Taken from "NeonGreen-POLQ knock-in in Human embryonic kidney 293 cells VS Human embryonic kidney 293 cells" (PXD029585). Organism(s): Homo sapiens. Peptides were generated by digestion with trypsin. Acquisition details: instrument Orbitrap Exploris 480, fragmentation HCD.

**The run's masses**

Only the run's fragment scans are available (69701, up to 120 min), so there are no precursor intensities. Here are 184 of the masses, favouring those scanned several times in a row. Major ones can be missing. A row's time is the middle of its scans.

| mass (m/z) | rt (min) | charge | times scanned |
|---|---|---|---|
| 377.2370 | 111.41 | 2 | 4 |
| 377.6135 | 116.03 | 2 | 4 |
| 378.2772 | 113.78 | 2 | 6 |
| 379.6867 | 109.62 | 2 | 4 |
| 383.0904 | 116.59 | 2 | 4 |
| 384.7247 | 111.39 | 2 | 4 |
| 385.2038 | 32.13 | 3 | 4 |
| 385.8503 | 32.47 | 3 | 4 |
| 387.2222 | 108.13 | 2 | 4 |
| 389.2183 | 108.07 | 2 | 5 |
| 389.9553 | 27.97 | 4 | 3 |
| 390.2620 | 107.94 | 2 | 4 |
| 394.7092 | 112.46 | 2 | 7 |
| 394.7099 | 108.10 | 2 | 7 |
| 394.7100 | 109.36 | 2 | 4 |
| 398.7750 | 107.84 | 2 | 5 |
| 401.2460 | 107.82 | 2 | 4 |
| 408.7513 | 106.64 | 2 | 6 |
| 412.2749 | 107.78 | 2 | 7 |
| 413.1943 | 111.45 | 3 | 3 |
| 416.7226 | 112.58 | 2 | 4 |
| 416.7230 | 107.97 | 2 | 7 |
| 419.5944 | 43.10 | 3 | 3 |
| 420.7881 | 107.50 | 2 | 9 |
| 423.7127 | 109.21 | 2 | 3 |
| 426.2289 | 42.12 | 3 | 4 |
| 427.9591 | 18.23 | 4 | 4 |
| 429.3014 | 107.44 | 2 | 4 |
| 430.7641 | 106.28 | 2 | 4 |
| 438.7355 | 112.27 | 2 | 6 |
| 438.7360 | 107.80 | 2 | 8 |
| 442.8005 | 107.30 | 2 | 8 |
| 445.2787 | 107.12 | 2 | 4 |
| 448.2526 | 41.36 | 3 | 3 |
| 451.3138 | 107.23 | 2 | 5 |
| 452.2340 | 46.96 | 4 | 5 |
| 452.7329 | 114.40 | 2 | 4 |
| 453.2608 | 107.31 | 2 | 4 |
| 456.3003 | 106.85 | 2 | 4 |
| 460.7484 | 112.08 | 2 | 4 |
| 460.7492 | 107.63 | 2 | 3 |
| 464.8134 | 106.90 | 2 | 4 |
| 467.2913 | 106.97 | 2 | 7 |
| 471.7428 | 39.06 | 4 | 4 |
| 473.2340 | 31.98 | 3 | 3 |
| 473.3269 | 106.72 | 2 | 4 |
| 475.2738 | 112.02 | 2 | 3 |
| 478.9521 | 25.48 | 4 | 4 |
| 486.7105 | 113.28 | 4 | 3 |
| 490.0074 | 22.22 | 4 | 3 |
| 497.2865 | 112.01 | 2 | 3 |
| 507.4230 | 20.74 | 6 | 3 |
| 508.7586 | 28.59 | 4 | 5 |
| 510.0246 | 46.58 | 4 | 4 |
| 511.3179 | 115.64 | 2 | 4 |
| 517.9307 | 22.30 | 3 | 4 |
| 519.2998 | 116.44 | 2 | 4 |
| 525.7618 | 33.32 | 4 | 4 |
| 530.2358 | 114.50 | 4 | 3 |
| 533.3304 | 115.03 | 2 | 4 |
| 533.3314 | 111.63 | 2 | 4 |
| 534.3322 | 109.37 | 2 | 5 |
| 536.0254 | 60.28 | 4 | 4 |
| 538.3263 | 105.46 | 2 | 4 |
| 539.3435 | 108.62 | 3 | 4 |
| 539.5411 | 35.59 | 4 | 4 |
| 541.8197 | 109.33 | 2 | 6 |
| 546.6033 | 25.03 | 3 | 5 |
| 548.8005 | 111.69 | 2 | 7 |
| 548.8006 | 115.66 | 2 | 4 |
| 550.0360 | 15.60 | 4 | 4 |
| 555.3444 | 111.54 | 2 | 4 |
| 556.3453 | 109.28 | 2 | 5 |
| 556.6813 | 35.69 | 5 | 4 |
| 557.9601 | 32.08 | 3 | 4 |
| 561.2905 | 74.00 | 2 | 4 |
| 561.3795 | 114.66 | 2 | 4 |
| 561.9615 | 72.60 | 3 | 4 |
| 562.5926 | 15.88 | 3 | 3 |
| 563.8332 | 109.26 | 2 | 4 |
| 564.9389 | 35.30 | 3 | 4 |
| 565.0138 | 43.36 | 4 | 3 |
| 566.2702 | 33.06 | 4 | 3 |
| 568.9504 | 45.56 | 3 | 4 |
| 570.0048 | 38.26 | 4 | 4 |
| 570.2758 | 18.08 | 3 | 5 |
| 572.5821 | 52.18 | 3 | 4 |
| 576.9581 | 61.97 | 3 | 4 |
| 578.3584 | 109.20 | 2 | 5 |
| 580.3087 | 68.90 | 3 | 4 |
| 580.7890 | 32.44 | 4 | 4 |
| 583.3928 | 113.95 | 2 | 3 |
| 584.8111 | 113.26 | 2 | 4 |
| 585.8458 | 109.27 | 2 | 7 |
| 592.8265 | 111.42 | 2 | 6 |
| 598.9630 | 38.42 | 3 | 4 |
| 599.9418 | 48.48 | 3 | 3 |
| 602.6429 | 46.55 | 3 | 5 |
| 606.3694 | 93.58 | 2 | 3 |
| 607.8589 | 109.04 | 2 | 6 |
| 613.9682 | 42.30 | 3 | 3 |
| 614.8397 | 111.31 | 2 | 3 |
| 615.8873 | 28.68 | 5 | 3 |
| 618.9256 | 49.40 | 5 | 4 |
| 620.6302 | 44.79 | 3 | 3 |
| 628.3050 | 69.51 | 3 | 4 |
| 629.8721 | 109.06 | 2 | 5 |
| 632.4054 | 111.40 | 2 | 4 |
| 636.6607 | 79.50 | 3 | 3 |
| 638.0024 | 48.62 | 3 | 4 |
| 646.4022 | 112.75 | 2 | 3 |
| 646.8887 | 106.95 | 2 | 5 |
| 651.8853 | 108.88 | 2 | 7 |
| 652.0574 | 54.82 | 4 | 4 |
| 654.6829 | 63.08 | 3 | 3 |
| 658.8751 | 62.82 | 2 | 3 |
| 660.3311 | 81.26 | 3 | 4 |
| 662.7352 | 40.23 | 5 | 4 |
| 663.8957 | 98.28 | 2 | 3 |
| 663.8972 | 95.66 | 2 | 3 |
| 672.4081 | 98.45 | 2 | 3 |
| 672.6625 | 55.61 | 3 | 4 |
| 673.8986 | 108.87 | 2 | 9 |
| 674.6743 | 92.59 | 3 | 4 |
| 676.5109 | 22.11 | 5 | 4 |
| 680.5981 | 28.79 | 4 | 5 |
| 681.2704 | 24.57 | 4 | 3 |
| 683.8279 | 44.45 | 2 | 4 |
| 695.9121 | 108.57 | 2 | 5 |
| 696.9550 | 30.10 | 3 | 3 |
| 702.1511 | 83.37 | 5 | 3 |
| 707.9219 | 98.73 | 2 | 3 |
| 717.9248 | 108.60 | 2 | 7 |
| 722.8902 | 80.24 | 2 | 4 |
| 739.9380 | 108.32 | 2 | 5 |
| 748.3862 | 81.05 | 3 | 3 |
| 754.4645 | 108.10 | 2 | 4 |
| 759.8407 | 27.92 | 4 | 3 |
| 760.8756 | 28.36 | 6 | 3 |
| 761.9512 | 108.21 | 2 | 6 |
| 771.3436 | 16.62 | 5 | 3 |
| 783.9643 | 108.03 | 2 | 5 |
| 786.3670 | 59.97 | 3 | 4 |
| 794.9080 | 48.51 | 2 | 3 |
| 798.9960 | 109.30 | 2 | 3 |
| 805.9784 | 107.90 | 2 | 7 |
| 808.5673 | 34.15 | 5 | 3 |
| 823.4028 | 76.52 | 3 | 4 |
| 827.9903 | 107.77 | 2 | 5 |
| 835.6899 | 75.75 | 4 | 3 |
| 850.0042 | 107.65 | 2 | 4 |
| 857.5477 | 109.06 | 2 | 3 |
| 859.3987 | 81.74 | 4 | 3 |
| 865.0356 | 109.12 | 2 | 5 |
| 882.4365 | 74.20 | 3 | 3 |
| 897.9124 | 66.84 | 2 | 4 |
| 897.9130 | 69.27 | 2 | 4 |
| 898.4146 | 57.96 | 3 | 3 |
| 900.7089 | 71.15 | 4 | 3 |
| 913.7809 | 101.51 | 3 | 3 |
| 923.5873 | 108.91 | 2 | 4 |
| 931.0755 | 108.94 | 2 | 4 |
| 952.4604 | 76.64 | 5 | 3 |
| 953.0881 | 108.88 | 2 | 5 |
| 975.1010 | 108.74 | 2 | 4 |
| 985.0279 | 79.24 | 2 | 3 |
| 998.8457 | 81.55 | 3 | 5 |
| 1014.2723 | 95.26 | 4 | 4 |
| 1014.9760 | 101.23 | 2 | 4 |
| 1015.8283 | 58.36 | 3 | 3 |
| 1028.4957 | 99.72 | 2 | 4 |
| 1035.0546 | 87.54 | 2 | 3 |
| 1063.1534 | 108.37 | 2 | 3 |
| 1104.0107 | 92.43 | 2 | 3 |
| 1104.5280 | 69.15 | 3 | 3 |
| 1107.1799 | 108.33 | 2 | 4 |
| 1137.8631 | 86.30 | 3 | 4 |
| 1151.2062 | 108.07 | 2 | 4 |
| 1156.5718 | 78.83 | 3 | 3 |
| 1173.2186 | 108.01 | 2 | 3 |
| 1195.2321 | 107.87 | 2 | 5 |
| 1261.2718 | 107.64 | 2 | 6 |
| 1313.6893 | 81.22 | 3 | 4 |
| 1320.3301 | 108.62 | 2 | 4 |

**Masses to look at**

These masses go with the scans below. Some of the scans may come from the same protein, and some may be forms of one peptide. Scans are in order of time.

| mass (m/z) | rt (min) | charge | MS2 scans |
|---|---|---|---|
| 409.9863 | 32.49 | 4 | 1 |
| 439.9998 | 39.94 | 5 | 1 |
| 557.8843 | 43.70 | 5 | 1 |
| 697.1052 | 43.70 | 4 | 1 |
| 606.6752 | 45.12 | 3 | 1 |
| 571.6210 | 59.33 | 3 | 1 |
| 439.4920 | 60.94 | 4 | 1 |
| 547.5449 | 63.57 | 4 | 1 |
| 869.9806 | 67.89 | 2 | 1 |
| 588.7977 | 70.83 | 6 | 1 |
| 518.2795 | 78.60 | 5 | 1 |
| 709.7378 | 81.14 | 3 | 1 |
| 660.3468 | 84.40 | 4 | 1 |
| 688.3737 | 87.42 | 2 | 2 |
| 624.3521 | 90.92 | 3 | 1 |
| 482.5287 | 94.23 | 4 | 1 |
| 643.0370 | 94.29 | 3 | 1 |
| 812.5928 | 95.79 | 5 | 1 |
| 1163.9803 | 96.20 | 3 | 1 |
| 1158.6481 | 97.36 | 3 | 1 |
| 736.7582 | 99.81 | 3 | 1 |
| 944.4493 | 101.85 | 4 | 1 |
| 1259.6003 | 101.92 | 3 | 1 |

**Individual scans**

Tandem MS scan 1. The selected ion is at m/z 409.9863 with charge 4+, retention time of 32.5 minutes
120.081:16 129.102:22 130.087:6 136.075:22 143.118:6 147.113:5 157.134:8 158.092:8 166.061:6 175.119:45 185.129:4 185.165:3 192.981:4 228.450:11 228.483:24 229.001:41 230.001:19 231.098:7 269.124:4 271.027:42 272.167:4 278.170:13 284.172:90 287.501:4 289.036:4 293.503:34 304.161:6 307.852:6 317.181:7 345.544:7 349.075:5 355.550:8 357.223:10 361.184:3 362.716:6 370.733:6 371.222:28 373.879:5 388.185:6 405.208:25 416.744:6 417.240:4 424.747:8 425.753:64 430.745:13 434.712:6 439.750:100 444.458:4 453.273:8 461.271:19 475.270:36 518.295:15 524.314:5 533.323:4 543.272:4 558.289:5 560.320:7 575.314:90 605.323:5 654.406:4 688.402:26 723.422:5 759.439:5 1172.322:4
Likeliest peptide: RRIEVSHALGLTER - 99%
Source protein: Homeobox protein Hox-B8 (HOXB8, P17481) (or a close relative)
Ions assigned: 439.750: b7^2+ | 575.314: y5 | 175.119: y1 | 475.270: b8^2+ | 293.503: b7^3+ | 371.222: b6^2+ | 688.402: y6 | 405.208: y3 | 518.295: y4 | 430.745: b7-H2O^2+ | 278.170: b4^2+ | 157.134: internal AL-CO | 158.092: y1-NH3 | 560.320: b10^2+ | 317.181: b8^3+ | 231.098: internal TE | 388.185: y3-NH3 | 304.161: y2 | 558.289: y5-NH3 | 373.879: b10^3+ | 759.439: y7 | 723.422: b6-H2O | 654.406: b5 | 185.129: internal AL

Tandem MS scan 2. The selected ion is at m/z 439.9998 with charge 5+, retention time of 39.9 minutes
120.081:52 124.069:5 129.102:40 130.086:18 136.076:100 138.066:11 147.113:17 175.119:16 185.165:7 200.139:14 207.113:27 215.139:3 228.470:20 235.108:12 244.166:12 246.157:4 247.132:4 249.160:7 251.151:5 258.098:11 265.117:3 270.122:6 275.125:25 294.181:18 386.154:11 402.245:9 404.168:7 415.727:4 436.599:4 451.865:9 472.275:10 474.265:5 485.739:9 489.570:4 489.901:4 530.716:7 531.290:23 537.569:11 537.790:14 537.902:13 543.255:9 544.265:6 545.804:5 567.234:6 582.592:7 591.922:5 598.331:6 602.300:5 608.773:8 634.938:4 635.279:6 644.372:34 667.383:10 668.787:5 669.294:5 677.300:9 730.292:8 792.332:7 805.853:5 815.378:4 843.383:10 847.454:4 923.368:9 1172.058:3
Likeliest peptide: HHEYYLHMDGRGNYEFK - 99%
Source protein: ATP-binding cassette sub-family D member 3 (ABCD3, P28288)
Ions assigned: 136.076: imm. Y | 120.081: imm. F | 129.102: y1-H2O | 275.125: b2 | 294.181: y2 | 130.086: y1-NH3 | 147.113: y1 | 537.902: b13^3+ 13C | 537.569: b13^3+ | 386.154: b3-H2O | 138.066: b2^2+ | 843.383: b6 | 485.739: y8^2+ | 543.255: y9^2+ | 677.300: y11^2+ | 451.865: y11^3+ | 730.292: b5 | 608.773: y10^2+ | 404.168: b3 | 567.234: b4 | 669.294: y11-NH3^2+ 13C | 591.922: b14^3+ | 668.787: y11-NH3^2+ | 805.853: b13^2+ | 251.151: internal LH | 815.378: y13^2+ | 634.938: b15^3+ | 489.901: y12^3+ 13C | 489.570: y12^3+ | 247.132: a2 | 436.599: precursor-NH3^5+

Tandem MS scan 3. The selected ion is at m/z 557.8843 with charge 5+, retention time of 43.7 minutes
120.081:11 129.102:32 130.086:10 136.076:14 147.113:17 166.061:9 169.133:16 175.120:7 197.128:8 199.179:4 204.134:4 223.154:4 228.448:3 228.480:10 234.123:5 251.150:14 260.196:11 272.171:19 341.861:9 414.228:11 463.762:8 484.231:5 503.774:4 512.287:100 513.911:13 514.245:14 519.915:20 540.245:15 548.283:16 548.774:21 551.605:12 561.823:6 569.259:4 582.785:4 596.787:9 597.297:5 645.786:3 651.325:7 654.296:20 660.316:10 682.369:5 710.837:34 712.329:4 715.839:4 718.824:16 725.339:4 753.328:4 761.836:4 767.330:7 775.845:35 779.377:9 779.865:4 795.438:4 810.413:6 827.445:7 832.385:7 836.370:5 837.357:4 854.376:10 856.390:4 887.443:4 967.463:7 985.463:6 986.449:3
Likeliest peptide: VREEHQGENLDENLVPVAAAEGRPR - 99%
Source protein: E3 ubiquitin-protein ligase AMFR (AMFR, Q9UKV5)
Ions assigned: 512.287: y10^2+ | 775.845: b13^2+ | 654.296: b11^2+ | 272.171: y2 | 718.824: b12^2+ | 169.133: internal VP-CO | 540.245: b9^2+ | 414.228: y8^2+ | 120.081: b2-NH3^2+ | 779.377: b6 | 596.787: b10^2+ | 341.861: y10^3+ | 197.128: internal VP | 463.762: y9^2+ | 832.385: b14^2+ | 767.330: b13-NH3^2+ | 827.445: y8 | 651.325: b5 | 175.120: y1 | 561.823: y11^2+ | 810.413: y8-NH3 | 503.774: y10-NH3^2+ | 645.786: b11-NH3^2+

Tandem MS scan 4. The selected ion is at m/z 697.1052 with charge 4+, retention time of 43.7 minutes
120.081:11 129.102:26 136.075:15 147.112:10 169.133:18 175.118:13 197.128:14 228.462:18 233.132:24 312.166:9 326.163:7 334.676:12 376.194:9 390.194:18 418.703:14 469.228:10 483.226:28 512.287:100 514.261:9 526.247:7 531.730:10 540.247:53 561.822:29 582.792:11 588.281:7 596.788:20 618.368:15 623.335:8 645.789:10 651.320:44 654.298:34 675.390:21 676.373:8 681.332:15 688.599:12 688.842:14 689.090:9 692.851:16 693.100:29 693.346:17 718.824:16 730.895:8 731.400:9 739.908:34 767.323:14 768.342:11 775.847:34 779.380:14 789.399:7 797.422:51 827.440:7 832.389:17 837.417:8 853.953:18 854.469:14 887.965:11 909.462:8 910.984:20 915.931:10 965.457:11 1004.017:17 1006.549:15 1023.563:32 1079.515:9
Same neutral mass as scan 3, in a different charge state and at about the same time. Recurring here: scan 3's b11^2+, b12^2+, b13^2+, b14^2+, y1, y8, y10^2+ and y11^2+.
Likeliest peptide: VREEHQGENLDENLVPVAAAEGRPR - 99%
Source protein: E3 ubiquitin-protein ligase AMFR (AMFR, Q9UKV5)
Ions assigned: 512.287: y10^2+ | 540.247: b9^2+ | 797.422: y15^2+ | 651.320: b5 | 775.847: b13^2+ | 739.908: y14^2+ | 654.298: b11^2+ | 1023.563: y10 | 693.100: precursor-NH3^4+ 13C | 561.822: y11^2+ | 483.226: b8^2+ | 675.390: y13^2+ | 910.984: y17^2+ | 596.788: b10^2+ | 169.133: internal VP-CO | 390.194: b6^2+ | 853.953: y16^2+ | 1004.017: y19^2+ | 693.346: precursor-NH3^4+ 13C2 | 832.389: b14^2+ | 692.851: precursor-NH3^4+ | 718.824: b12^2+ | 1006.549: y10-NH3 | 618.368: y12^2+ | 767.323: b13-NH3^2+ | 779.380: b6 | 197.128: internal VP | 418.703: b7^2+ | 175.118: y1 | 334.676: y6-NH3^2+ | 120.081: b2-NH3^2+ | 645.789: b11-NH3^2+ | 531.730: b9-NH3^2+ | 731.400: y14-NH3^2+ | 514.261: b4 | 730.895: y14-H2O^2+ | 588.281: b15^3+ | 827.440: y8 | 326.163: b5^2+

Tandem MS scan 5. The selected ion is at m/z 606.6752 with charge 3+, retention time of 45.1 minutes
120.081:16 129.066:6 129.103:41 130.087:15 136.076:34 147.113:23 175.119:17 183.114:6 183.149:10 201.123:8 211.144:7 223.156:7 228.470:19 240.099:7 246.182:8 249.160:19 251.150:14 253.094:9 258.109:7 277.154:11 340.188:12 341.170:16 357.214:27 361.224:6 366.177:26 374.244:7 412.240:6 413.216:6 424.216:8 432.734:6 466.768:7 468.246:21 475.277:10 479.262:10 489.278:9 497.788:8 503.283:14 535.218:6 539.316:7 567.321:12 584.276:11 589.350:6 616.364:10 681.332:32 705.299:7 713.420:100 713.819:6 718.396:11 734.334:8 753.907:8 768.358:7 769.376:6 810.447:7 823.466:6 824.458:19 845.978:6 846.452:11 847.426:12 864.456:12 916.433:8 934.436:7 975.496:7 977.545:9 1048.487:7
Likeliest peptide: IDHLKEQLQPLEQVK - 99%
Source protein: Calcium uniporter regulatory subunit MCUb, mitochondrial (MCUB, Q9NWR8)
Ions assigned: 713.420: y6 | 129.103: y1-H2O | 357.214: y6^2+ | 366.177: b3 | 147.113: y1 | 468.246: internal QPLE | 824.458: y7-NH3 | 130.087: y1-NH3 | 503.283: y4 | 251.150: internal HL | 847.426: b7-NH3 | 340.188: internal PLE | 864.456: b7 | 718.396: b6-H2O | 846.452: b7-H2O | 616.364: y5 | 479.262: b4 | 183.149: internal PL-CO | 253.094: internal DH | 489.278: b8^2+ | 977.545: b8 | 424.216: b7-NH3^2+ | 246.182: y2 | 201.123: a2 | 240.099: internal EQ-H2O | 258.109: internal EQ | 211.144: internal PL | 223.156: internal HL-CO | 374.244: y3 | 432.734: b7^2+ | 823.466: y7-H2O | 412.240: y7-H2O^2+ | 589.350: b5-H2O

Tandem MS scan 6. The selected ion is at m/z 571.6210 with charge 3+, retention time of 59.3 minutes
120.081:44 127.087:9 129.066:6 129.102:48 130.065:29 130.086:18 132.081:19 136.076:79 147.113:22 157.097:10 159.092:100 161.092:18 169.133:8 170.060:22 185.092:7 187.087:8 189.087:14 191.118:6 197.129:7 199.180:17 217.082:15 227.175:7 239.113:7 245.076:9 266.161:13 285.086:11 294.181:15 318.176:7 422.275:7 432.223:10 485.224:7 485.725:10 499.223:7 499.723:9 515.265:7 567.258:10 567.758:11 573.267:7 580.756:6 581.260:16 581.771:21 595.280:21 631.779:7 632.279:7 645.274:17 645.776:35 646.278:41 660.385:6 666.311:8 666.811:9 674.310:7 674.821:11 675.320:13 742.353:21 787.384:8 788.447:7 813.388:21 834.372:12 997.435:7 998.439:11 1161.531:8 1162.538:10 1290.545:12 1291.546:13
Likeliest peptide: LITNSEEIAFYNGNK - 99%
Source protein: ATP-binding cassette sub-family D member 3 (ABCD3, P28288)
Ions assigned: 136.076: imm. Y | 129.102: y1-H2O | 120.081: imm. F | 147.113: y1 | 595.280: y5 | 813.388: y7 | 742.353: y6 | 130.086: y1-NH3 | 199.180: a2 | 432.223: y4 | 787.384: b7 | 318.176: y3 | 227.175: b2

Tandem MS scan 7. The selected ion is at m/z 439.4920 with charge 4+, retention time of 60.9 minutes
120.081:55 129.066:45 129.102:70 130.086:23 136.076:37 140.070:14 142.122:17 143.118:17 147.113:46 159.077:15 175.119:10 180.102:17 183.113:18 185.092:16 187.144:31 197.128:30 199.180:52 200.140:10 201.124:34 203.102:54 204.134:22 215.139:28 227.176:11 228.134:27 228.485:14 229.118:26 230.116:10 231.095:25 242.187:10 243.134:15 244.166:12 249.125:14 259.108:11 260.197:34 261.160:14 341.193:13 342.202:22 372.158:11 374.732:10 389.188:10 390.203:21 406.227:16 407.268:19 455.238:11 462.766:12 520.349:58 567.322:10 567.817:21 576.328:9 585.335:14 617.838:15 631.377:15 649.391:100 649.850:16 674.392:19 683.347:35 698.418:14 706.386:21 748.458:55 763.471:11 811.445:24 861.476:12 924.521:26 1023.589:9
Likeliest peptide: ITELM(+15.99)QVLKDLNHGK - 99%
Source protein: ATP-binding cassette sub-family D member 3 (ABCD3, P28288)
Ions assigned: 129.102: y1-H2O | 147.113: y1 | 683.347: y6 | 187.144: a2 | 197.128: b2-H2O | 215.139: b2 | 924.521: y8 | 811.445: y7 | 130.086: y1-NH3 | 204.134: y2 | 567.817: y10-NH3^2+ | 706.386: y12^2+ | 674.392: y12-CH4SO^2+ | 406.227: y7^2+ | 649.850: y11^2+ | 341.193: y3 | 462.766: y8^2+ | 455.238: y4 | 567.322: y10-H2O^2+ | 389.188: internal LM(+15.99)Q | 1023.589: y9 | 576.328: y10^2+

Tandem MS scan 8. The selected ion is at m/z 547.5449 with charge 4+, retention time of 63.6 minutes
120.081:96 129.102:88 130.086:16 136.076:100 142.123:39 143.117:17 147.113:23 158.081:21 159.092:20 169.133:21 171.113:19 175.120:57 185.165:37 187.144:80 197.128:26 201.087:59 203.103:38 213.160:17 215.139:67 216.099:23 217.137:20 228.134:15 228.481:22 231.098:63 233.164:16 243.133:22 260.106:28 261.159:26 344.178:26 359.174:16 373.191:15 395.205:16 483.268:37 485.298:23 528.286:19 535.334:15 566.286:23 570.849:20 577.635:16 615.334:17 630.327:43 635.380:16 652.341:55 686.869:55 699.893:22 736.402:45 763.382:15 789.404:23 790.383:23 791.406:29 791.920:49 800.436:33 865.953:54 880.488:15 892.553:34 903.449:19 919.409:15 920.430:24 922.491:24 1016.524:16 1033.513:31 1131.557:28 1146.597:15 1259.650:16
Against scan 7, the neutral mass is about 432.21 Da heavier. The peaks in common include that scan's b2. Shifted by that mass, divided by the ion's charge: scan 7's y11^2+ to 865.953 (y14^2+ here), y12^2+ to 922.491 (y15^2+ here).
Likeliest peptide: ITELMQVLKDLNHGKYER - 99%
Source protein: ATP-binding cassette sub-family D member 3 (ABCD3, P28288)
Ions assigned: 136.076: imm. Y | 187.144: a2 | 215.139: b2 | 231.098: internal TE | 175.120: y1 | 652.341: y5 | 686.869: y11^2+ | 865.953: y14^2+ | 791.920: y13-NH3^2+ | 736.402: y12^2+ | 630.327: y10^2+ | 203.103: internal TE-CO | 185.165: internal VL-CO | 800.436: y13^2+ | 1131.557: y9 | 260.106: internal MQ | 197.128: b2-H2O | 344.178: b3 | 922.491: y15^2+ | 789.404: y6 | 566.286: y9^2+ | 243.133: internal EL | 699.893: b12^2+ | 903.449: y7 | 213.160: internal VL | 615.334: y15^3+ | 359.174: internal MQV | 1016.524: y8 | 1259.650: y10 | 395.205: y6^2+ | 577.635: y14^3+ | 373.191: internal LMQ | 228.134: internal QV

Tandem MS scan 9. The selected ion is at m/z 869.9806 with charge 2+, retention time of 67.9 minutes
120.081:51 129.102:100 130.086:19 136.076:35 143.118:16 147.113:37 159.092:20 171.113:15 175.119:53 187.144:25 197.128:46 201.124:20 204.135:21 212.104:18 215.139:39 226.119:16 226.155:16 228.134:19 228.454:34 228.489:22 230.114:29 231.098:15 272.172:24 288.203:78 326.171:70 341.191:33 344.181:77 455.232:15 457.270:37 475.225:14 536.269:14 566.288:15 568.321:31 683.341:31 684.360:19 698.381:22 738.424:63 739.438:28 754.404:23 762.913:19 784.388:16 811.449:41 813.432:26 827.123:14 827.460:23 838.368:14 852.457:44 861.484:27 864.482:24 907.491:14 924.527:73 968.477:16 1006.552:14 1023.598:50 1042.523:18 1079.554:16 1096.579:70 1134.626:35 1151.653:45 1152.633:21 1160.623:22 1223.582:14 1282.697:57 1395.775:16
Compared with scan 7, this peptide measures about 15.99 Da lighter. Recurring here: scan 7's y1, y2, y3, y4, y6, y7, y8 and y9. Moved by the same mass, divided by the ion's charge: scan 7's y12^2+ to 698.381.
Likeliest peptide: ITELMQVLKDLNHGK - 99%
Source protein: ATP-binding cassette sub-family D member 3 (ABCD3, P28288)
Ions assigned: 129.102: y1-H2O | 344.181: b3 | 924.527: y8 | 326.171: b3-H2O | 1282.697: y11 | 1023.598: y9 | 197.128: b2-H2O | 1151.653: y10 | 811.449: y7 | 215.139: b2 | 147.113: y1 | 457.270: b4 | 1134.626: y10-NH3 | 341.191: y3 | 683.341: y6 | 568.321: y5 | 813.432: y14^2+ | 187.144: a2 | 754.404: y13-NH3^2+ | 698.381: y12^2+ | 204.135: y2 | 130.086: y1-NH3 | 762.913: y13^2+ | 228.134: internal QV | 1395.775: y12 | 455.232: y4 | 231.098: internal TE | 1006.552: y9-NH3 | 475.225: internal TELM | 907.491: y8-NH3

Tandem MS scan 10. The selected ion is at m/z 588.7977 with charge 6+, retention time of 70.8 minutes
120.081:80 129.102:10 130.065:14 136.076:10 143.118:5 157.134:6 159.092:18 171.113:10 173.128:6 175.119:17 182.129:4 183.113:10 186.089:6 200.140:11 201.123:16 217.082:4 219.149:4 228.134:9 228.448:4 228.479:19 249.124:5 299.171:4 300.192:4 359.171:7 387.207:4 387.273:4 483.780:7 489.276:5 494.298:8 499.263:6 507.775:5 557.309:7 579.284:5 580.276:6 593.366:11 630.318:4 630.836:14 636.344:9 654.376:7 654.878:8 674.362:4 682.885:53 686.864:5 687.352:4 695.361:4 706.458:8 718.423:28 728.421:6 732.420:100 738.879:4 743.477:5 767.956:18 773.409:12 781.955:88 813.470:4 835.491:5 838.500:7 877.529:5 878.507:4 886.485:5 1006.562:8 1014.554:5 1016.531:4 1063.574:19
Likeliest peptide: QVFGQTTIHQHIPFNWDSEFVQLHFGKER picked at isotope +2 - 85%; else another sequence or form - 15%
Source protein: Electrogenic aspartate/glutamate antiporter SLC25A13, mitochondrial (SLC25A13, Q9UJS0)
Ions assigned: 120.081: imm. F | 159.092: imm. W | 175.119: y1 | 630.836: y10^2+ | 773.409: y6 | 200.140: a2 | 636.344: y5 | 228.134: b2 | 557.309: y9^2+ | 359.171: internal PFN | 499.263: y8-NH3^2+ | 886.485: y7 | 507.775: y8^2+ | 489.276: y4 | 686.864: b12-H2O^2+ | 1014.554: y8 | 387.207: y6^2+ | 738.879: y12^2+ | 687.352: b12-NH3^2+ | 695.361: y11^2+ | 630.318: b11-H2O^2+

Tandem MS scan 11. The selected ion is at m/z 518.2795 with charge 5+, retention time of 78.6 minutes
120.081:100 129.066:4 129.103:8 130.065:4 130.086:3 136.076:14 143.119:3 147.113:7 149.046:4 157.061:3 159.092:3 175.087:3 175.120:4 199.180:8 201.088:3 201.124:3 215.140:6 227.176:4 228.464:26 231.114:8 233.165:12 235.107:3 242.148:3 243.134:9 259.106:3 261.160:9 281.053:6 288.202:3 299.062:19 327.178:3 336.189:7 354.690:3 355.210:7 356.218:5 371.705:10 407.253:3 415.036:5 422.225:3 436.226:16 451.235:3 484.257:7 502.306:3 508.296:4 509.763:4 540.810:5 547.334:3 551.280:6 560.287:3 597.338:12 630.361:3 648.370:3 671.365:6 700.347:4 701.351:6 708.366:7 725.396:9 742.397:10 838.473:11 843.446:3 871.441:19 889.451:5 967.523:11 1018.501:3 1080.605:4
Likeliest peptide: RHLTYAEFTQFLLEIQLEHAK - 99%
Source protein: Electrogenic aspartate/glutamate antiporter SLC25A13, mitochondrial (SLC25A13, Q9UJS0)
Ions assigned: 120.081: imm. F | 871.441: b7 | 436.226: b7^2+ | 136.076: imm. Y | 233.165: internal FL-CO | 597.338: y5 | 838.473: y7 | 967.523: y8 | 371.705: b6^2+ | 742.397: b6 | 261.160: internal FL | 725.396: y6 | 243.134: internal LE | 129.103: y1-H2O | 199.180: internal LL-CO | 484.257: y4 | 336.189: b5^2+ | 147.113: y1 | 708.366: y6-NH3 | 355.210: y3 | 215.140: internal LT | 551.280: b9-H2O^2+ | 671.365: b5 | 540.810: y9^2+ | 356.218: internal LLE | 508.296: b4 | 1080.605: y9 | 509.763: b8^2+ | 227.176: internal LL | 201.088: internal AE | 242.148: internal IQ | 843.446: a7 | 201.124: y2-NH3 | 130.086: y1-NH3 | 1018.501: b8 | 407.253: b3 | 560.287: b9^2+ | 354.690: y6-NH3^2+ | 327.178: b5-H2O^2+ | 235.107: internal YA | 502.306: internal QFLL

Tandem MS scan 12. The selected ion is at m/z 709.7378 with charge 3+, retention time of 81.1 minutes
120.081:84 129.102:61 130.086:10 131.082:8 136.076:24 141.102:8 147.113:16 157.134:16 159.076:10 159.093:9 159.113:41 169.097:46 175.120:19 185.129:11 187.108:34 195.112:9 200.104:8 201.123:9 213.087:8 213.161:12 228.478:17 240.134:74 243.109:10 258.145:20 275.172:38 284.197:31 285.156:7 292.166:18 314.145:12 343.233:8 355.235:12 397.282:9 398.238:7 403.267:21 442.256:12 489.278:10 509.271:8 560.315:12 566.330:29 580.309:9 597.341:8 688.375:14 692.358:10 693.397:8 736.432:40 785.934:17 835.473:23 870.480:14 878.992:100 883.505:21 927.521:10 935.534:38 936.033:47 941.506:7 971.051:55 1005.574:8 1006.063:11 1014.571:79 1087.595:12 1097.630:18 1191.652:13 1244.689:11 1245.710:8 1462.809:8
Likeliest peptide: VSALSVVRDLGFFGIYKGAK - 99%
Source protein: Electrogenic aspartate/glutamate antiporter SLC25A13, mitochondrial (SLC25A13, Q9UJS0)
Ions assigned: 878.992: y16^2+ | 120.081: imm. F | 1014.571: y19^2+ | 240.134: b3-H2O | 129.102: y1-H2O | 971.051: y18^2+ | 936.033: y17^2+ 13C | 169.097: b2-H2O | 159.113: a2 | 736.432: y7 | 275.172: y3 | 935.534: y17^2+ | 187.108: b2 | 566.330: y5 | 136.076: imm. Y | 835.473: y15^2+ | 403.267: y4 | 883.505: y8 | 258.145: b3 | 1097.630: b11 | 292.166: internal YK | 785.934: y14^2+ | 157.134: internal AL-CO | 147.113: y1 | 870.480: y16-NH3^2+ | 442.256: y8^2+ | 1087.595: y10 | 1244.689: b12 | 1006.063: y19-NH3^2+ | 185.129: internal AL | 159.076: internal SA | 130.086: y1-NH3 | 927.521: b9 | 201.123: y2-NH3 | 131.082: internal SA-CO | 398.238: b8-NH3^2+

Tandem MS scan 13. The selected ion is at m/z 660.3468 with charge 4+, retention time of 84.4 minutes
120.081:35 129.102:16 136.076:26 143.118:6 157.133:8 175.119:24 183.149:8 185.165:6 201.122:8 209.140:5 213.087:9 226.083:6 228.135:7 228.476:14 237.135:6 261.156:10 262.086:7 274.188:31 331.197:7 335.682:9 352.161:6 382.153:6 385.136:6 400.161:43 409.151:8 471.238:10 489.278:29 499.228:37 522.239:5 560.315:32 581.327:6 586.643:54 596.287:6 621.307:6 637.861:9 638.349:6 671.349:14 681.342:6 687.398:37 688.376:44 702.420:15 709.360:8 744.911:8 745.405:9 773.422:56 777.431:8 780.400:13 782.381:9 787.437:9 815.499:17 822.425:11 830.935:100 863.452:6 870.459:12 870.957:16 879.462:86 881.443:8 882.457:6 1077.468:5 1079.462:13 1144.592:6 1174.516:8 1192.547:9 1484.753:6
Likeliest peptide: FDHVPLATPN(+0.98)GDVLIRDLNFEVR - 90%
Source protein: ATP-binding cassette sub-family D member 3 (ABCD3, P28288)
Ions assigned: 830.935: y14^2+ | 879.462: y15^2+ | 773.422: y13^2+ | 586.643: y15^3+ | 400.161: b3 | 687.398: y11^2+ | 499.228: b4 | 120.081: imm. F | 274.188: y2 | 175.119: y1 | 870.957: y15-NH3^2+ | 780.400: b7 | 870.459: y15-H2O^2+ | 822.425: y14-NH3^2+ | 471.238: a4 | 637.861: y10^2+ | 213.087: internal PN(+0.98) | 709.360: b6 | 881.443: b8 | 777.431: y6 | 744.911: y12^2+ | 228.135: internal LN | 237.135: internal HV | 382.153: b3-H2O | 385.136: internal PN(+0.98)GD | 596.287: b5 | 352.161: internal DHV | 581.327: y9^2+ | 209.140: internal HV-CO

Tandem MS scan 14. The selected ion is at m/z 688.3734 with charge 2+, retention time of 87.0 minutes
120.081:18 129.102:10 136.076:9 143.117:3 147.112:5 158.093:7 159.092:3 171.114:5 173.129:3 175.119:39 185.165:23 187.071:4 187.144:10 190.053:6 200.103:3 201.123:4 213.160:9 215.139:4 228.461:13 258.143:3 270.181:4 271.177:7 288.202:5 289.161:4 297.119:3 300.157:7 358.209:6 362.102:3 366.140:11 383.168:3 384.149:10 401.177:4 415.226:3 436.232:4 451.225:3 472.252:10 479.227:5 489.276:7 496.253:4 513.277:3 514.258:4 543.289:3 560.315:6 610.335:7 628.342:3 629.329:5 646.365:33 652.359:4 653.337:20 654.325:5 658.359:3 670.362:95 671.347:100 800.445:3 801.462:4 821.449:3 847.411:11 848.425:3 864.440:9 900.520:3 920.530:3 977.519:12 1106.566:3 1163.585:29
Likeliest peptide: VLGELW(+31.99)PLFGGR - 90%
Source protein: ATP-binding cassette sub-family D member 3 (ABCD3, P28288)
Ions assigned: 175.119: y1 | 646.365: y6 | 1163.585: y10 | 185.165: a2 | 120.081: imm. F | 977.519: y8 | 847.411: y7-NH3 | 213.160: b2 | 864.440: y7 | 158.093: y1-NH3 | 300.157: internal LGE | 289.161: y3 | 436.232: y4 | 270.181: b3 | 159.092: imm. W | 1106.566: y9

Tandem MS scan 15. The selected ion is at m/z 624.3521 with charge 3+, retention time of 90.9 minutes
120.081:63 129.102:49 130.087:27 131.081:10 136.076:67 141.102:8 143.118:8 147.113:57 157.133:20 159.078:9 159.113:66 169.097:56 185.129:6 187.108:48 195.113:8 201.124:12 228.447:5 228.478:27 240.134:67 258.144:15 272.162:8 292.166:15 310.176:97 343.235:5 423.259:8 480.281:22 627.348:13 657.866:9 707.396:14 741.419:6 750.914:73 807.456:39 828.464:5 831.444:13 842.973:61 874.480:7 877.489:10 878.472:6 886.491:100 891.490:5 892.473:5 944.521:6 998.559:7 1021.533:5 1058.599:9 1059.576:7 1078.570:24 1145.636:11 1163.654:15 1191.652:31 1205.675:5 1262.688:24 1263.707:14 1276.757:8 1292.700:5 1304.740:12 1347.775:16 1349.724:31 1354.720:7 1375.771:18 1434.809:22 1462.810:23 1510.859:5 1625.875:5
Against scan 12, this peptide measures about 256.16 Da lighter. The peaks in common include that scan's b2, b3 and y1. Moved by the same mass, divided by the ion's charge: that scan's y5 to 310.176 (y2 here), y7 to 480.281 (y4 here), y8 to 627.348 (y5 here), y10 to 831.444 (y7 here), y14^2+ to 657.866 (y11^2+ here).
Likeliest peptide: VSALSVVRDLGFFGIYK - 99%
Source protein: Electrogenic aspartate/glutamate antiporter SLC25A13, mitochondrial (SLC25A13, Q9UJS0)
Ions assigned: 886.491: y16^2+ | 310.176: y2 | 750.914: y13^2+ | 136.076: imm. Y | 240.134: b3-H2O | 159.113: a2 | 120.081: imm. F | 842.973: y15^2+ | 147.113: y1 | 169.097: b2-H2O | 129.102: y1-H2O | 187.108: b2 | 807.456: y14^2+ | 130.087: y1-NH3 | 480.281: y4 | 157.133: internal AL-CO | 258.144: b3 | 292.166: y2-H2O | 707.396: y12^2+ | 627.348: y5 | 831.444: y7 | 201.124: internal LS | 877.489: y16-H2O^2+ | 131.081: internal SA-CO | 159.078: internal SA | 657.866: y11^2+ | 423.259: y3 | 272.162: internal SAL | 944.521: y8 | 185.129: internal AL

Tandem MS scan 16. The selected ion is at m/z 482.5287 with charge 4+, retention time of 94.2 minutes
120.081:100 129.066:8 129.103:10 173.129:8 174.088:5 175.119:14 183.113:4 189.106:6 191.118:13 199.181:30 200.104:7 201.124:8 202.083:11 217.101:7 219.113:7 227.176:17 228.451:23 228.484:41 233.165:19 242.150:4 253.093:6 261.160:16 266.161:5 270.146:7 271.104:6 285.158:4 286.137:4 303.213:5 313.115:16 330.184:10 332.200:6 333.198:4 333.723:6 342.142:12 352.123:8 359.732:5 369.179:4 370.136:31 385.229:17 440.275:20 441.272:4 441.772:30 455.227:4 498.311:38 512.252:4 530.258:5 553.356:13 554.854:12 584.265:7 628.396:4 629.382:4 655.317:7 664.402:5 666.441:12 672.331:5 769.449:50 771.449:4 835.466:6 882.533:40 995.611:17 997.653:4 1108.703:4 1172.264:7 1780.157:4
Likeliest peptide: NSSLAGAAFLLLCLLHKR - 99%
Source protein: ATP-binding cassette sub-family D member 3 (ABCD3, P28288)
Ions assigned: 120.081: imm. F | 769.449: y6 | 882.533: y7 | 498.311: y8^2+ | 199.181: internal LL-CO | 441.772: y7^2+ | 440.275: y3 | 233.165: internal FL-CO | 385.229: y6^2+ | 227.176: internal LL | 995.611: y8 | 261.160: internal FL | 175.119: y1 | 553.356: y4 | 191.118: internal AF-CO | 554.854: y9^2+ | 666.441: y5 | 202.083: b2 | 330.184: internal LLC | 129.066: internal AG | 201.124: internal SL | 173.129: internal SL-CO | 584.265: b7-NH3 | 217.101: internal LC | 200.104: internal AGA | 219.113: internal AF | 333.723: y5^2+ | 271.104: b3-H2O | 189.106: internal LC-CO | 332.200: internal AFL | 303.213: y2 | 530.258: b6 | 672.331: b8 | 174.088: a2 | 266.161: internal HK | 242.150: internal LAG | 183.113: internal SL-H2O | 512.252: b6-H2O | 455.227: b5-H2O | 1108.703: y9 | 628.396: y10^2+

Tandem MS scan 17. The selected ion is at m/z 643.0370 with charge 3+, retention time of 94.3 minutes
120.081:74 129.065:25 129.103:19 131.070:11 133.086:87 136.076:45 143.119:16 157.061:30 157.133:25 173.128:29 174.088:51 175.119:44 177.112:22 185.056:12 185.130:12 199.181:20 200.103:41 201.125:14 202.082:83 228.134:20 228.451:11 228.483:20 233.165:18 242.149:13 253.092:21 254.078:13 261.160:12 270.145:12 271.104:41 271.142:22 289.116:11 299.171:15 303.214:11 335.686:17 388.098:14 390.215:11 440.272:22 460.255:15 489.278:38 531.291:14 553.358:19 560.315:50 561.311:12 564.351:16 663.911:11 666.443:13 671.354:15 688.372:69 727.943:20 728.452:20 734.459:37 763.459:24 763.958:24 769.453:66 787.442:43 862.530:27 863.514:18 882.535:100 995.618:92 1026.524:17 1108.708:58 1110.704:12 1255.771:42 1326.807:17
Same neutral mass as scan 16, at another charge and at about the same time. Shared peaks include that scan's y2, y3, y4, y5, y6, y7, y8 and y9.
Likeliest peptide: NSSLAGAAFLLLCLLHKR - 99%
Source protein: ATP-binding cassette sub-family D member 3 (ABCD3, P28288)
Ions assigned: 882.535: y7 | 995.618: y8 | 202.082: b2 | 120.081: imm. F | 769.453: y6 | 1108.708: y9 | 174.088: a2 | 175.119: y1 | 1255.771: y10 | 271.104: b3-H2O | 200.103: internal AGA | 173.128: internal SL-CO | 129.065: internal AG | 157.133: internal LA-CO | 763.958: y14^2+ 13C | 763.459: y14^2+ | 271.142: internal AGAA | 440.272: y3 | 727.943: y13^2+ | 553.358: y4 | 863.514: y16^2+ | 233.165: internal FL-CO | 1326.807: y11 | 201.125: internal SL | 242.149: internal LAG | 666.443: y5 | 261.160: internal FL | 185.056: b2-NH3 | 185.130: internal LA | 663.911: y11^2+ | 303.214: y2 | 289.116: b3

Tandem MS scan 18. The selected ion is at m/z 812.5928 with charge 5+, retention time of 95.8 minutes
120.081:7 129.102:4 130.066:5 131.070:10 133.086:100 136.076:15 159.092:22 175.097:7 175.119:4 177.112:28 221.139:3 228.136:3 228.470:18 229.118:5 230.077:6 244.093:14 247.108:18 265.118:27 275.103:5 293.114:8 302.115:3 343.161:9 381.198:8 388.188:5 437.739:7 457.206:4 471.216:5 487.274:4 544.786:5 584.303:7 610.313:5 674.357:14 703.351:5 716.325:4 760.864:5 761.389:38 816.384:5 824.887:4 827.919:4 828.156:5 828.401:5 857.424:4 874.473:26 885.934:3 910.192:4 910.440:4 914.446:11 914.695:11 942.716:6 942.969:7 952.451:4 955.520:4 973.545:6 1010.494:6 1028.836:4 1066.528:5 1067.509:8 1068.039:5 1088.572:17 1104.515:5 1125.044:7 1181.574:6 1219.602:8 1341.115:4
Likeliest peptide: EYLDNVQLGHILEREGGWDSVQDWMDVLSGGEKQR - 90%
Source protein: ATP-binding cassette sub-family D member 3 (ABCD3, P28288)
Ions assigned: 761.389: y7 | 265.118: a2 | 874.473: y8 | 159.092: imm. W | 1088.572: y10 | 136.076: imm. Y | 674.357: y6 | 244.093: internal QD | 343.161: internal LDN | 1219.602: y11 | 381.198: y7^2+ | 293.114: b2 | 437.739: y8^2+ | 973.545: y9 | 230.077: internal DN | 703.351: y12^2+ | 816.384: y14-NH3^2+ | 1104.515: b19-NH3^2+ | 1066.528: y28^3+ | 760.864: y13^2+ | 229.118: internal LD | 610.313: y11^2+ | 544.786: y10^2+ | 275.103: b2-H2O | 388.188: b3-H2O | 824.887: y14^2+ | 487.274: y9^2+ | 175.119: y1 | 1028.836: y27^3+ | 457.206: internal DNVQ | 955.520: y9-H2O | 716.325: b6-H2O | 228.136: internal VQ | 302.115: internal WD

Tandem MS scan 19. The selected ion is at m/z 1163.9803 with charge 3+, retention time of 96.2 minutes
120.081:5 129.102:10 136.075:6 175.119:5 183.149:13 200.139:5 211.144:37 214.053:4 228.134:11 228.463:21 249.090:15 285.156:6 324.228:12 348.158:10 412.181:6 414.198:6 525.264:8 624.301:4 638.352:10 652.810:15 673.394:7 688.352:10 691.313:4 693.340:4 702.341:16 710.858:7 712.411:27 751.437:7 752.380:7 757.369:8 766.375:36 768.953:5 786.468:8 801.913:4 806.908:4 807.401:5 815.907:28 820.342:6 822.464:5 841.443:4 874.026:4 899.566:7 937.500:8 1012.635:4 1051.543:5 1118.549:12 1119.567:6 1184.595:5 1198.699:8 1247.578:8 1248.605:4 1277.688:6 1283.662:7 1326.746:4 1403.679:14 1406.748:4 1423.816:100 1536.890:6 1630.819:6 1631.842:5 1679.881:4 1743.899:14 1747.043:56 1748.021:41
Likeliest peptide: TM(+15.99)VSQQEKGIEGVQVIPLIPGAGEIIIADNIIK - 99%
Source protein: ATP-binding cassette sub-family D member 3 (ABCD3, P28288)
Ions assigned: 1423.816: y14 | 1747.043: y17 | 211.144: internal IP | 766.375: b14^2+ | 815.907: b15^2+ | 712.411: y14^2+ | 702.341: b13^2+ | 249.090: b2 | 652.810: b12^2+ | 1743.899: b16 | 1403.679: b13 | 183.149: internal IP-CO | 324.228: internal IPL | 1118.549: b10 | 228.134: internal VQ | 348.158: b3 | 129.102: y1-H2O | 1247.578: b11 | 525.264: internal PGAGEI | 1198.699: y11 | 757.369: b14-H2O^2+ | 786.468: y7 | 673.394: y6 | 899.566: y8 | 285.156: internal GVQ | 1536.890: y15 | 414.198: internal EGVQ | 1630.819: b15 | 412.181: internal PGAGE | 820.342: b7 | 200.139: internal VQ-CO | 807.401: b15-NH3^2+ | 768.953: y15^2+ | 624.301: b11^2+ | 874.026: y17^2+ | 691.313: b6 | 806.908: b15-H2O^2+ | 1326.746: y13 | 1012.635: y9 | 693.340: b13-H2O^2+

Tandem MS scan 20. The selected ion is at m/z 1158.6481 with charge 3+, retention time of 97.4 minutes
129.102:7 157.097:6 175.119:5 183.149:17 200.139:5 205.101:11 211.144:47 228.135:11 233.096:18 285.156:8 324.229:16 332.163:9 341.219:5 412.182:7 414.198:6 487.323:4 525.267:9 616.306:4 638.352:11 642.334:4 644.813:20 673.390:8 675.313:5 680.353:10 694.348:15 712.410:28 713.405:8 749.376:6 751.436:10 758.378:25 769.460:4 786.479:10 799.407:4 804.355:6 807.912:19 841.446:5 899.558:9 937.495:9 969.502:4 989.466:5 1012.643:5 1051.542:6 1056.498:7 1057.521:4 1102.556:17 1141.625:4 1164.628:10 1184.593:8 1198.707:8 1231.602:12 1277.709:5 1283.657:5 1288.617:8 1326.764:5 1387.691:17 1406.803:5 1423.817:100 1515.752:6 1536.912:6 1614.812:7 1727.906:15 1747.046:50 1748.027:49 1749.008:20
Compared with scan 19, the neutral mass is about 16.00 Da lighter. Shared peaks include scan 19's y8, y9, y11, y13, y14, y14^2+, y15 and y17. Moved by the same mass: that scan's b2 to 233.096, b3 to 332.163, b6 to 675.313, b7 to 804.355, b10 to 1102.556.
Likeliest peptide: TMVSQQEKGIEGVQVIPLIPGAGEIIIADNIIK - 99%
Source protein: ATP-binding cassette sub-family D member 3 (ABCD3, P28288)
Ions assigned: 1423.817: y14 | 1747.046: y17 | 211.144: internal IP | 712.410: y14^2+ | 758.378: b14^2+ | 644.813: b12^2+ | 807.912: b15^2+ | 233.096: b2 | 183.149: internal IP-CO | 1102.556: b10 | 1387.691: b13 | 324.229: internal IPL | 694.348: b13^2+ | 1727.906: b16 | 1231.602: b11 | 228.135: internal VQ | 205.101: a2 | 786.479: y7 | 332.163: b3 | 525.267: internal PGAGEI | 899.558: y8 | 673.390: y6 | 285.156: internal GVQ | 1198.707: y11 | 1288.617: b12 | 1614.812: b15 | 412.182: internal PGAGE | 129.102: y1-H2O | 157.097: internal GV | 414.198: internal EGVQ | 1536.912: y15 | 1515.752: b14 | 749.376: b14-H2O^2+ | 804.355: b7 | 1012.643: y9 | 1326.764: y13 | 675.313: b6 | 1406.803: y14-NH3 | 200.139: internal VQ-CO | 341.219: internal QVI | 989.466: b9 | 799.407: b15-NH3^2+ | 487.323: y4 | 616.306: b11^2+

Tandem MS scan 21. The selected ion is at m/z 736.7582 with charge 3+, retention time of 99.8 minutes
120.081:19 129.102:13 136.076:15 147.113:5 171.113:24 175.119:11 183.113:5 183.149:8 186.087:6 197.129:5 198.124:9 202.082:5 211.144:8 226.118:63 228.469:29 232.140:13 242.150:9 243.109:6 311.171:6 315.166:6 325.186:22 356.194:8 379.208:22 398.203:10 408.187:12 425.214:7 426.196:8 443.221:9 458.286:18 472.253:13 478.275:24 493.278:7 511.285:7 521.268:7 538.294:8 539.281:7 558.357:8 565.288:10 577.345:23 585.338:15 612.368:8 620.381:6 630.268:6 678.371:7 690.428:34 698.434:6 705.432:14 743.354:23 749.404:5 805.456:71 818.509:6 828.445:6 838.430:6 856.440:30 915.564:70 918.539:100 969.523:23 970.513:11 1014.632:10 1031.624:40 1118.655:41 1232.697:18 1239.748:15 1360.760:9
Likeliest peptide: DEKEQLIIPQVPLFNILAK - 99%
Source protein: Ubiquitin carboxyl-terminal hydrolase 39 (USP39, Q53GS9)
Ions assigned: 918.539: y16^2+ | 915.564: y8 | 856.440: b7 | 969.523: b8 | 743.354: b6 | 325.186: internal PQV | 120.081: imm. F | 458.286: y8^2+ | 1239.748: y11 | 585.338: internal PLFNI | 705.432: y6 | 129.102: y1-H2O | 472.253: internal PLFN | 1014.632: y9 | 558.357: y5 | 630.268: b5 | 620.381: y11^2+ | 818.509: y7 | 828.445: a7 | 838.430: b7-H2O | 147.113: y1

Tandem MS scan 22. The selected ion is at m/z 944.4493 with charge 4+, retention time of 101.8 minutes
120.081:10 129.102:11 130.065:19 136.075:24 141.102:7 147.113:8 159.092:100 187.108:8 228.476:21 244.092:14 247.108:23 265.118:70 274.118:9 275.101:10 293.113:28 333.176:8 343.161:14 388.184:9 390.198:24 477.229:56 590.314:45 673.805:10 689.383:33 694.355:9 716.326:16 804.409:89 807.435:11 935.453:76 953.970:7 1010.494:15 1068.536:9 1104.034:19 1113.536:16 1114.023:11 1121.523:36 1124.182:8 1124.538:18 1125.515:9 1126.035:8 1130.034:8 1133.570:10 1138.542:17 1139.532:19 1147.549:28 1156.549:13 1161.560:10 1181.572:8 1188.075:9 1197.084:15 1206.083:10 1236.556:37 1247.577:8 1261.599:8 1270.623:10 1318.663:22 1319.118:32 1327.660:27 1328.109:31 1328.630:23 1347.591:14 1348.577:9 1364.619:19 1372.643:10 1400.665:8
Against scan 18, the neutral mass is about 284.16 Da lighter. The peaks in common include scan 18's b2. Moved by the same mass: that scan's y6 to 390.198 (y4 here), y7 to 477.229 (y5 here), y8 to 590.314 (y6 here), y9 to 689.383 (y7 here), y10 to 804.409 (y8 here).
Likeliest peptide: EYLDNVQLGHILEREGGWDSVQDWMDVLSGGEK - 90%
Source protein: ATP-binding cassette sub-family D member 3 (ABCD3, P28288)
Ions assigned: 159.092: imm. W | 804.409: y8 | 935.453: y9 | 265.118: a2 | 477.229: y5 | 590.314: y6 | 1236.556: y11 | 1121.523: y10 | 689.383: y7 | 1319.118: b23-NH3^2+ | 1147.549: b20-H2O^2+ | 293.113: b2 | 390.198: y4 | 136.075: imm. Y | 1104.034: b19-H2O^2+ | 1364.619: y12 | 716.326: b6-H2O | 1197.084: b21-H2O^2+ | 343.161: internal LDN | 244.092: internal QD | 1347.591: y12-NH3 | 1156.549: b20^2+ | 129.102: y1-H2O | 1206.083: b21^2+ | 275.101: b2-H2O | 673.805: y12-H2O^2+ | 1161.560: y31^3+ | 388.184: b3-H2O | 187.108: internal SV | 147.113: y1 | 1261.599: b22-NH3^2+ | 333.176: y3 | 953.970: b17-NH3^2+

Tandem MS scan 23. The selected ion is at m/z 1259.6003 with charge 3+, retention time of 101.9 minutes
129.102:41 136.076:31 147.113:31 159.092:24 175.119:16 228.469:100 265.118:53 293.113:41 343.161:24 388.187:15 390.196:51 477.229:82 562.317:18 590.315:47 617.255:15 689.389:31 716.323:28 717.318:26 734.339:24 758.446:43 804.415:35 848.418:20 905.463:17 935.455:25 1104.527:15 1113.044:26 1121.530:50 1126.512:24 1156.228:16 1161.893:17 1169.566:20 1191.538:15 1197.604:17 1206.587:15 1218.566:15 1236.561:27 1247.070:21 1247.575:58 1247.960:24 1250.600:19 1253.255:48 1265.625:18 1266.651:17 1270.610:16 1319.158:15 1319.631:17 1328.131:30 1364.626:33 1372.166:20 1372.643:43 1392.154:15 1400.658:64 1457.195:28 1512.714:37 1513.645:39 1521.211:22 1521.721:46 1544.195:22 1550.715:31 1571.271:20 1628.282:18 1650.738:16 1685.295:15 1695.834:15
Likeliest peptide: EYLDNVQLGHILEREGGWDSVQDWMDVLSGGEK picked at isotope +2 - 80%; else EYLDNVQ(+0.98)LGHILEREGGWDSVQDWMDVLSGGEK picked at isotope +1 - 20%
Source protein: ATP-binding cassette sub-family D member 3 (ABCD3, P28288)
Ions assigned (best match): 477.229: y5 | 1400.658: y25^2+ | 1247.575: y22^2+ 13C | 265.118: a2 | 390.196: y4 | 1121.530: y10 | 1253.255: precursor-NH3^3+ | 590.315: y6 | 1521.721: y27^2+ 13C | 293.113: b2 | 129.102: y1-H2O | 1512.714: y27-NH3^2+ | 804.415: y8 | 1364.626: y12 | 689.389: y7 | 136.076: imm. Y | 1550.715: y14 | 147.113: y1 | 1457.195: y26^2+ | 716.323: b6-H2O | 1236.561: y11 | 717.318: b6-NH3 | 1113.044: b19^2+ | 935.455: y9 | 734.339: b6 | 343.161: internal LDN | 159.092: imm. W | 1521.211: y27^2+ | 1247.070: y22^2+ | 1372.166: y24^2+ | 1169.566: b10 | 1265.625: b11-NH3 | 905.463: b15^2+ | 1104.527: b19-NH3^2+ | 1685.295: y30^2+ | 388.187: b3-H2O | 1218.566: y11-H2O | 1392.154: y25-NH3^2+ | 617.255: b5-H2O

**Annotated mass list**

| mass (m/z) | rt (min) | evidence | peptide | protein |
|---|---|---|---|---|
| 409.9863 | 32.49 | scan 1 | RRIEVSHALGLTER | HOXB8 (or a close relative) |
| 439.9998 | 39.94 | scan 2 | HHEYYLHMDGRGNYEFK | ABCD3 |
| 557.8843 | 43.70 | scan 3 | VREEHQGENLDENLVPVAAAEGRPR | AMFR |
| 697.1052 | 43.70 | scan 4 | VREEHQGENLDENLVPVAAAEGRPR | AMFR |
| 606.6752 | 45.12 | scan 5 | IDHLKEQLQPLEQVK | MCUB |
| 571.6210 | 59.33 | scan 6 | LITNSEEIAFYNGNK | ABCD3 |
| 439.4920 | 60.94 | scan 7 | ITELM(+15.99)QVLKDLNHGK | ABCD3 |
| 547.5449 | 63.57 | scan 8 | ITELMQVLKDLNHGKYER | ABCD3 |
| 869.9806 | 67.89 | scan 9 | ITELMQVLKDLNHGK | ABCD3 |
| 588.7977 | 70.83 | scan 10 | QVFGQTTIHQHIPFNWDSEFVQLHFGKER picked at isotope +2 | SLC25A13 |
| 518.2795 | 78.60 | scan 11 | RHLTYAEFTQFLLEIQLEHAK | SLC25A13 |
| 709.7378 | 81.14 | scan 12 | VSALSVVRDLGFFGIYKGAK | SLC25A13 |
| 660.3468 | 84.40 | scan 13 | FDHVPLATPN(+0.98)GDVLIRDLNFEVR | ABCD3 |
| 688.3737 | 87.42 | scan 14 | VLGELW(+31.99)PLFGGR | ABCD3 |
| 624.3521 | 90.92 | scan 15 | VSALSVVRDLGFFGIYK | SLC25A13 |
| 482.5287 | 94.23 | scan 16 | NSSLAGAAFLLLCLLHKR | ABCD3 |
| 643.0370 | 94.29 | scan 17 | NSSLAGAAFLLLCLLHKR | ABCD3 |
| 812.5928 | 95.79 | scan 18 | EYLDNVQLGHILEREGGWDSVQDWMDVLSGGEKQR | ABCD3 |
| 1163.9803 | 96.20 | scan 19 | TM(+15.99)VSQQEKGIEGVQVIPLIPGAGEIIIADNIIK | ABCD3 |
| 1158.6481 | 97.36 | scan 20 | TMVSQQEKGIEGVQVIPLIPGAGEIIIADNIIK | ABCD3 |
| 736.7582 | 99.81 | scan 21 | DEKEQLIIPQVPLFNILAK | USP39 |
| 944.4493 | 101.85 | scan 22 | EYLDNVQLGHILEREGGWDSVQDWMDVLSGGEK | ABCD3 |
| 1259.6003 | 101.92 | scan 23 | EYLDNVQLGHILEREGGWDSVQDWMDVLSGGEK picked at isotope +2 (uncertain) | ABCD3 |

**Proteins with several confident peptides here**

- Scans 2, 6, 7, 8, 9, 13, 14, 16, 17, 18, 19, 20, 22 and 23: 10 peptides of ATP-binding cassette sub-family D member 3 (ABCD3, P28288). These scans cover residues 12-29, 272-286, 391-464, 485-496, 544-578 and 632-648 of its 659 residues.
- Scans 10, 11, 12 and 15: 4 peptides of Electrogenic aspartate/glutamate antiporter SLC25A13, mitochondrial (SLC25A13, Q9UJS0). These scans cover residues 114-142, 144-164 and 468-487 of its 675 residues.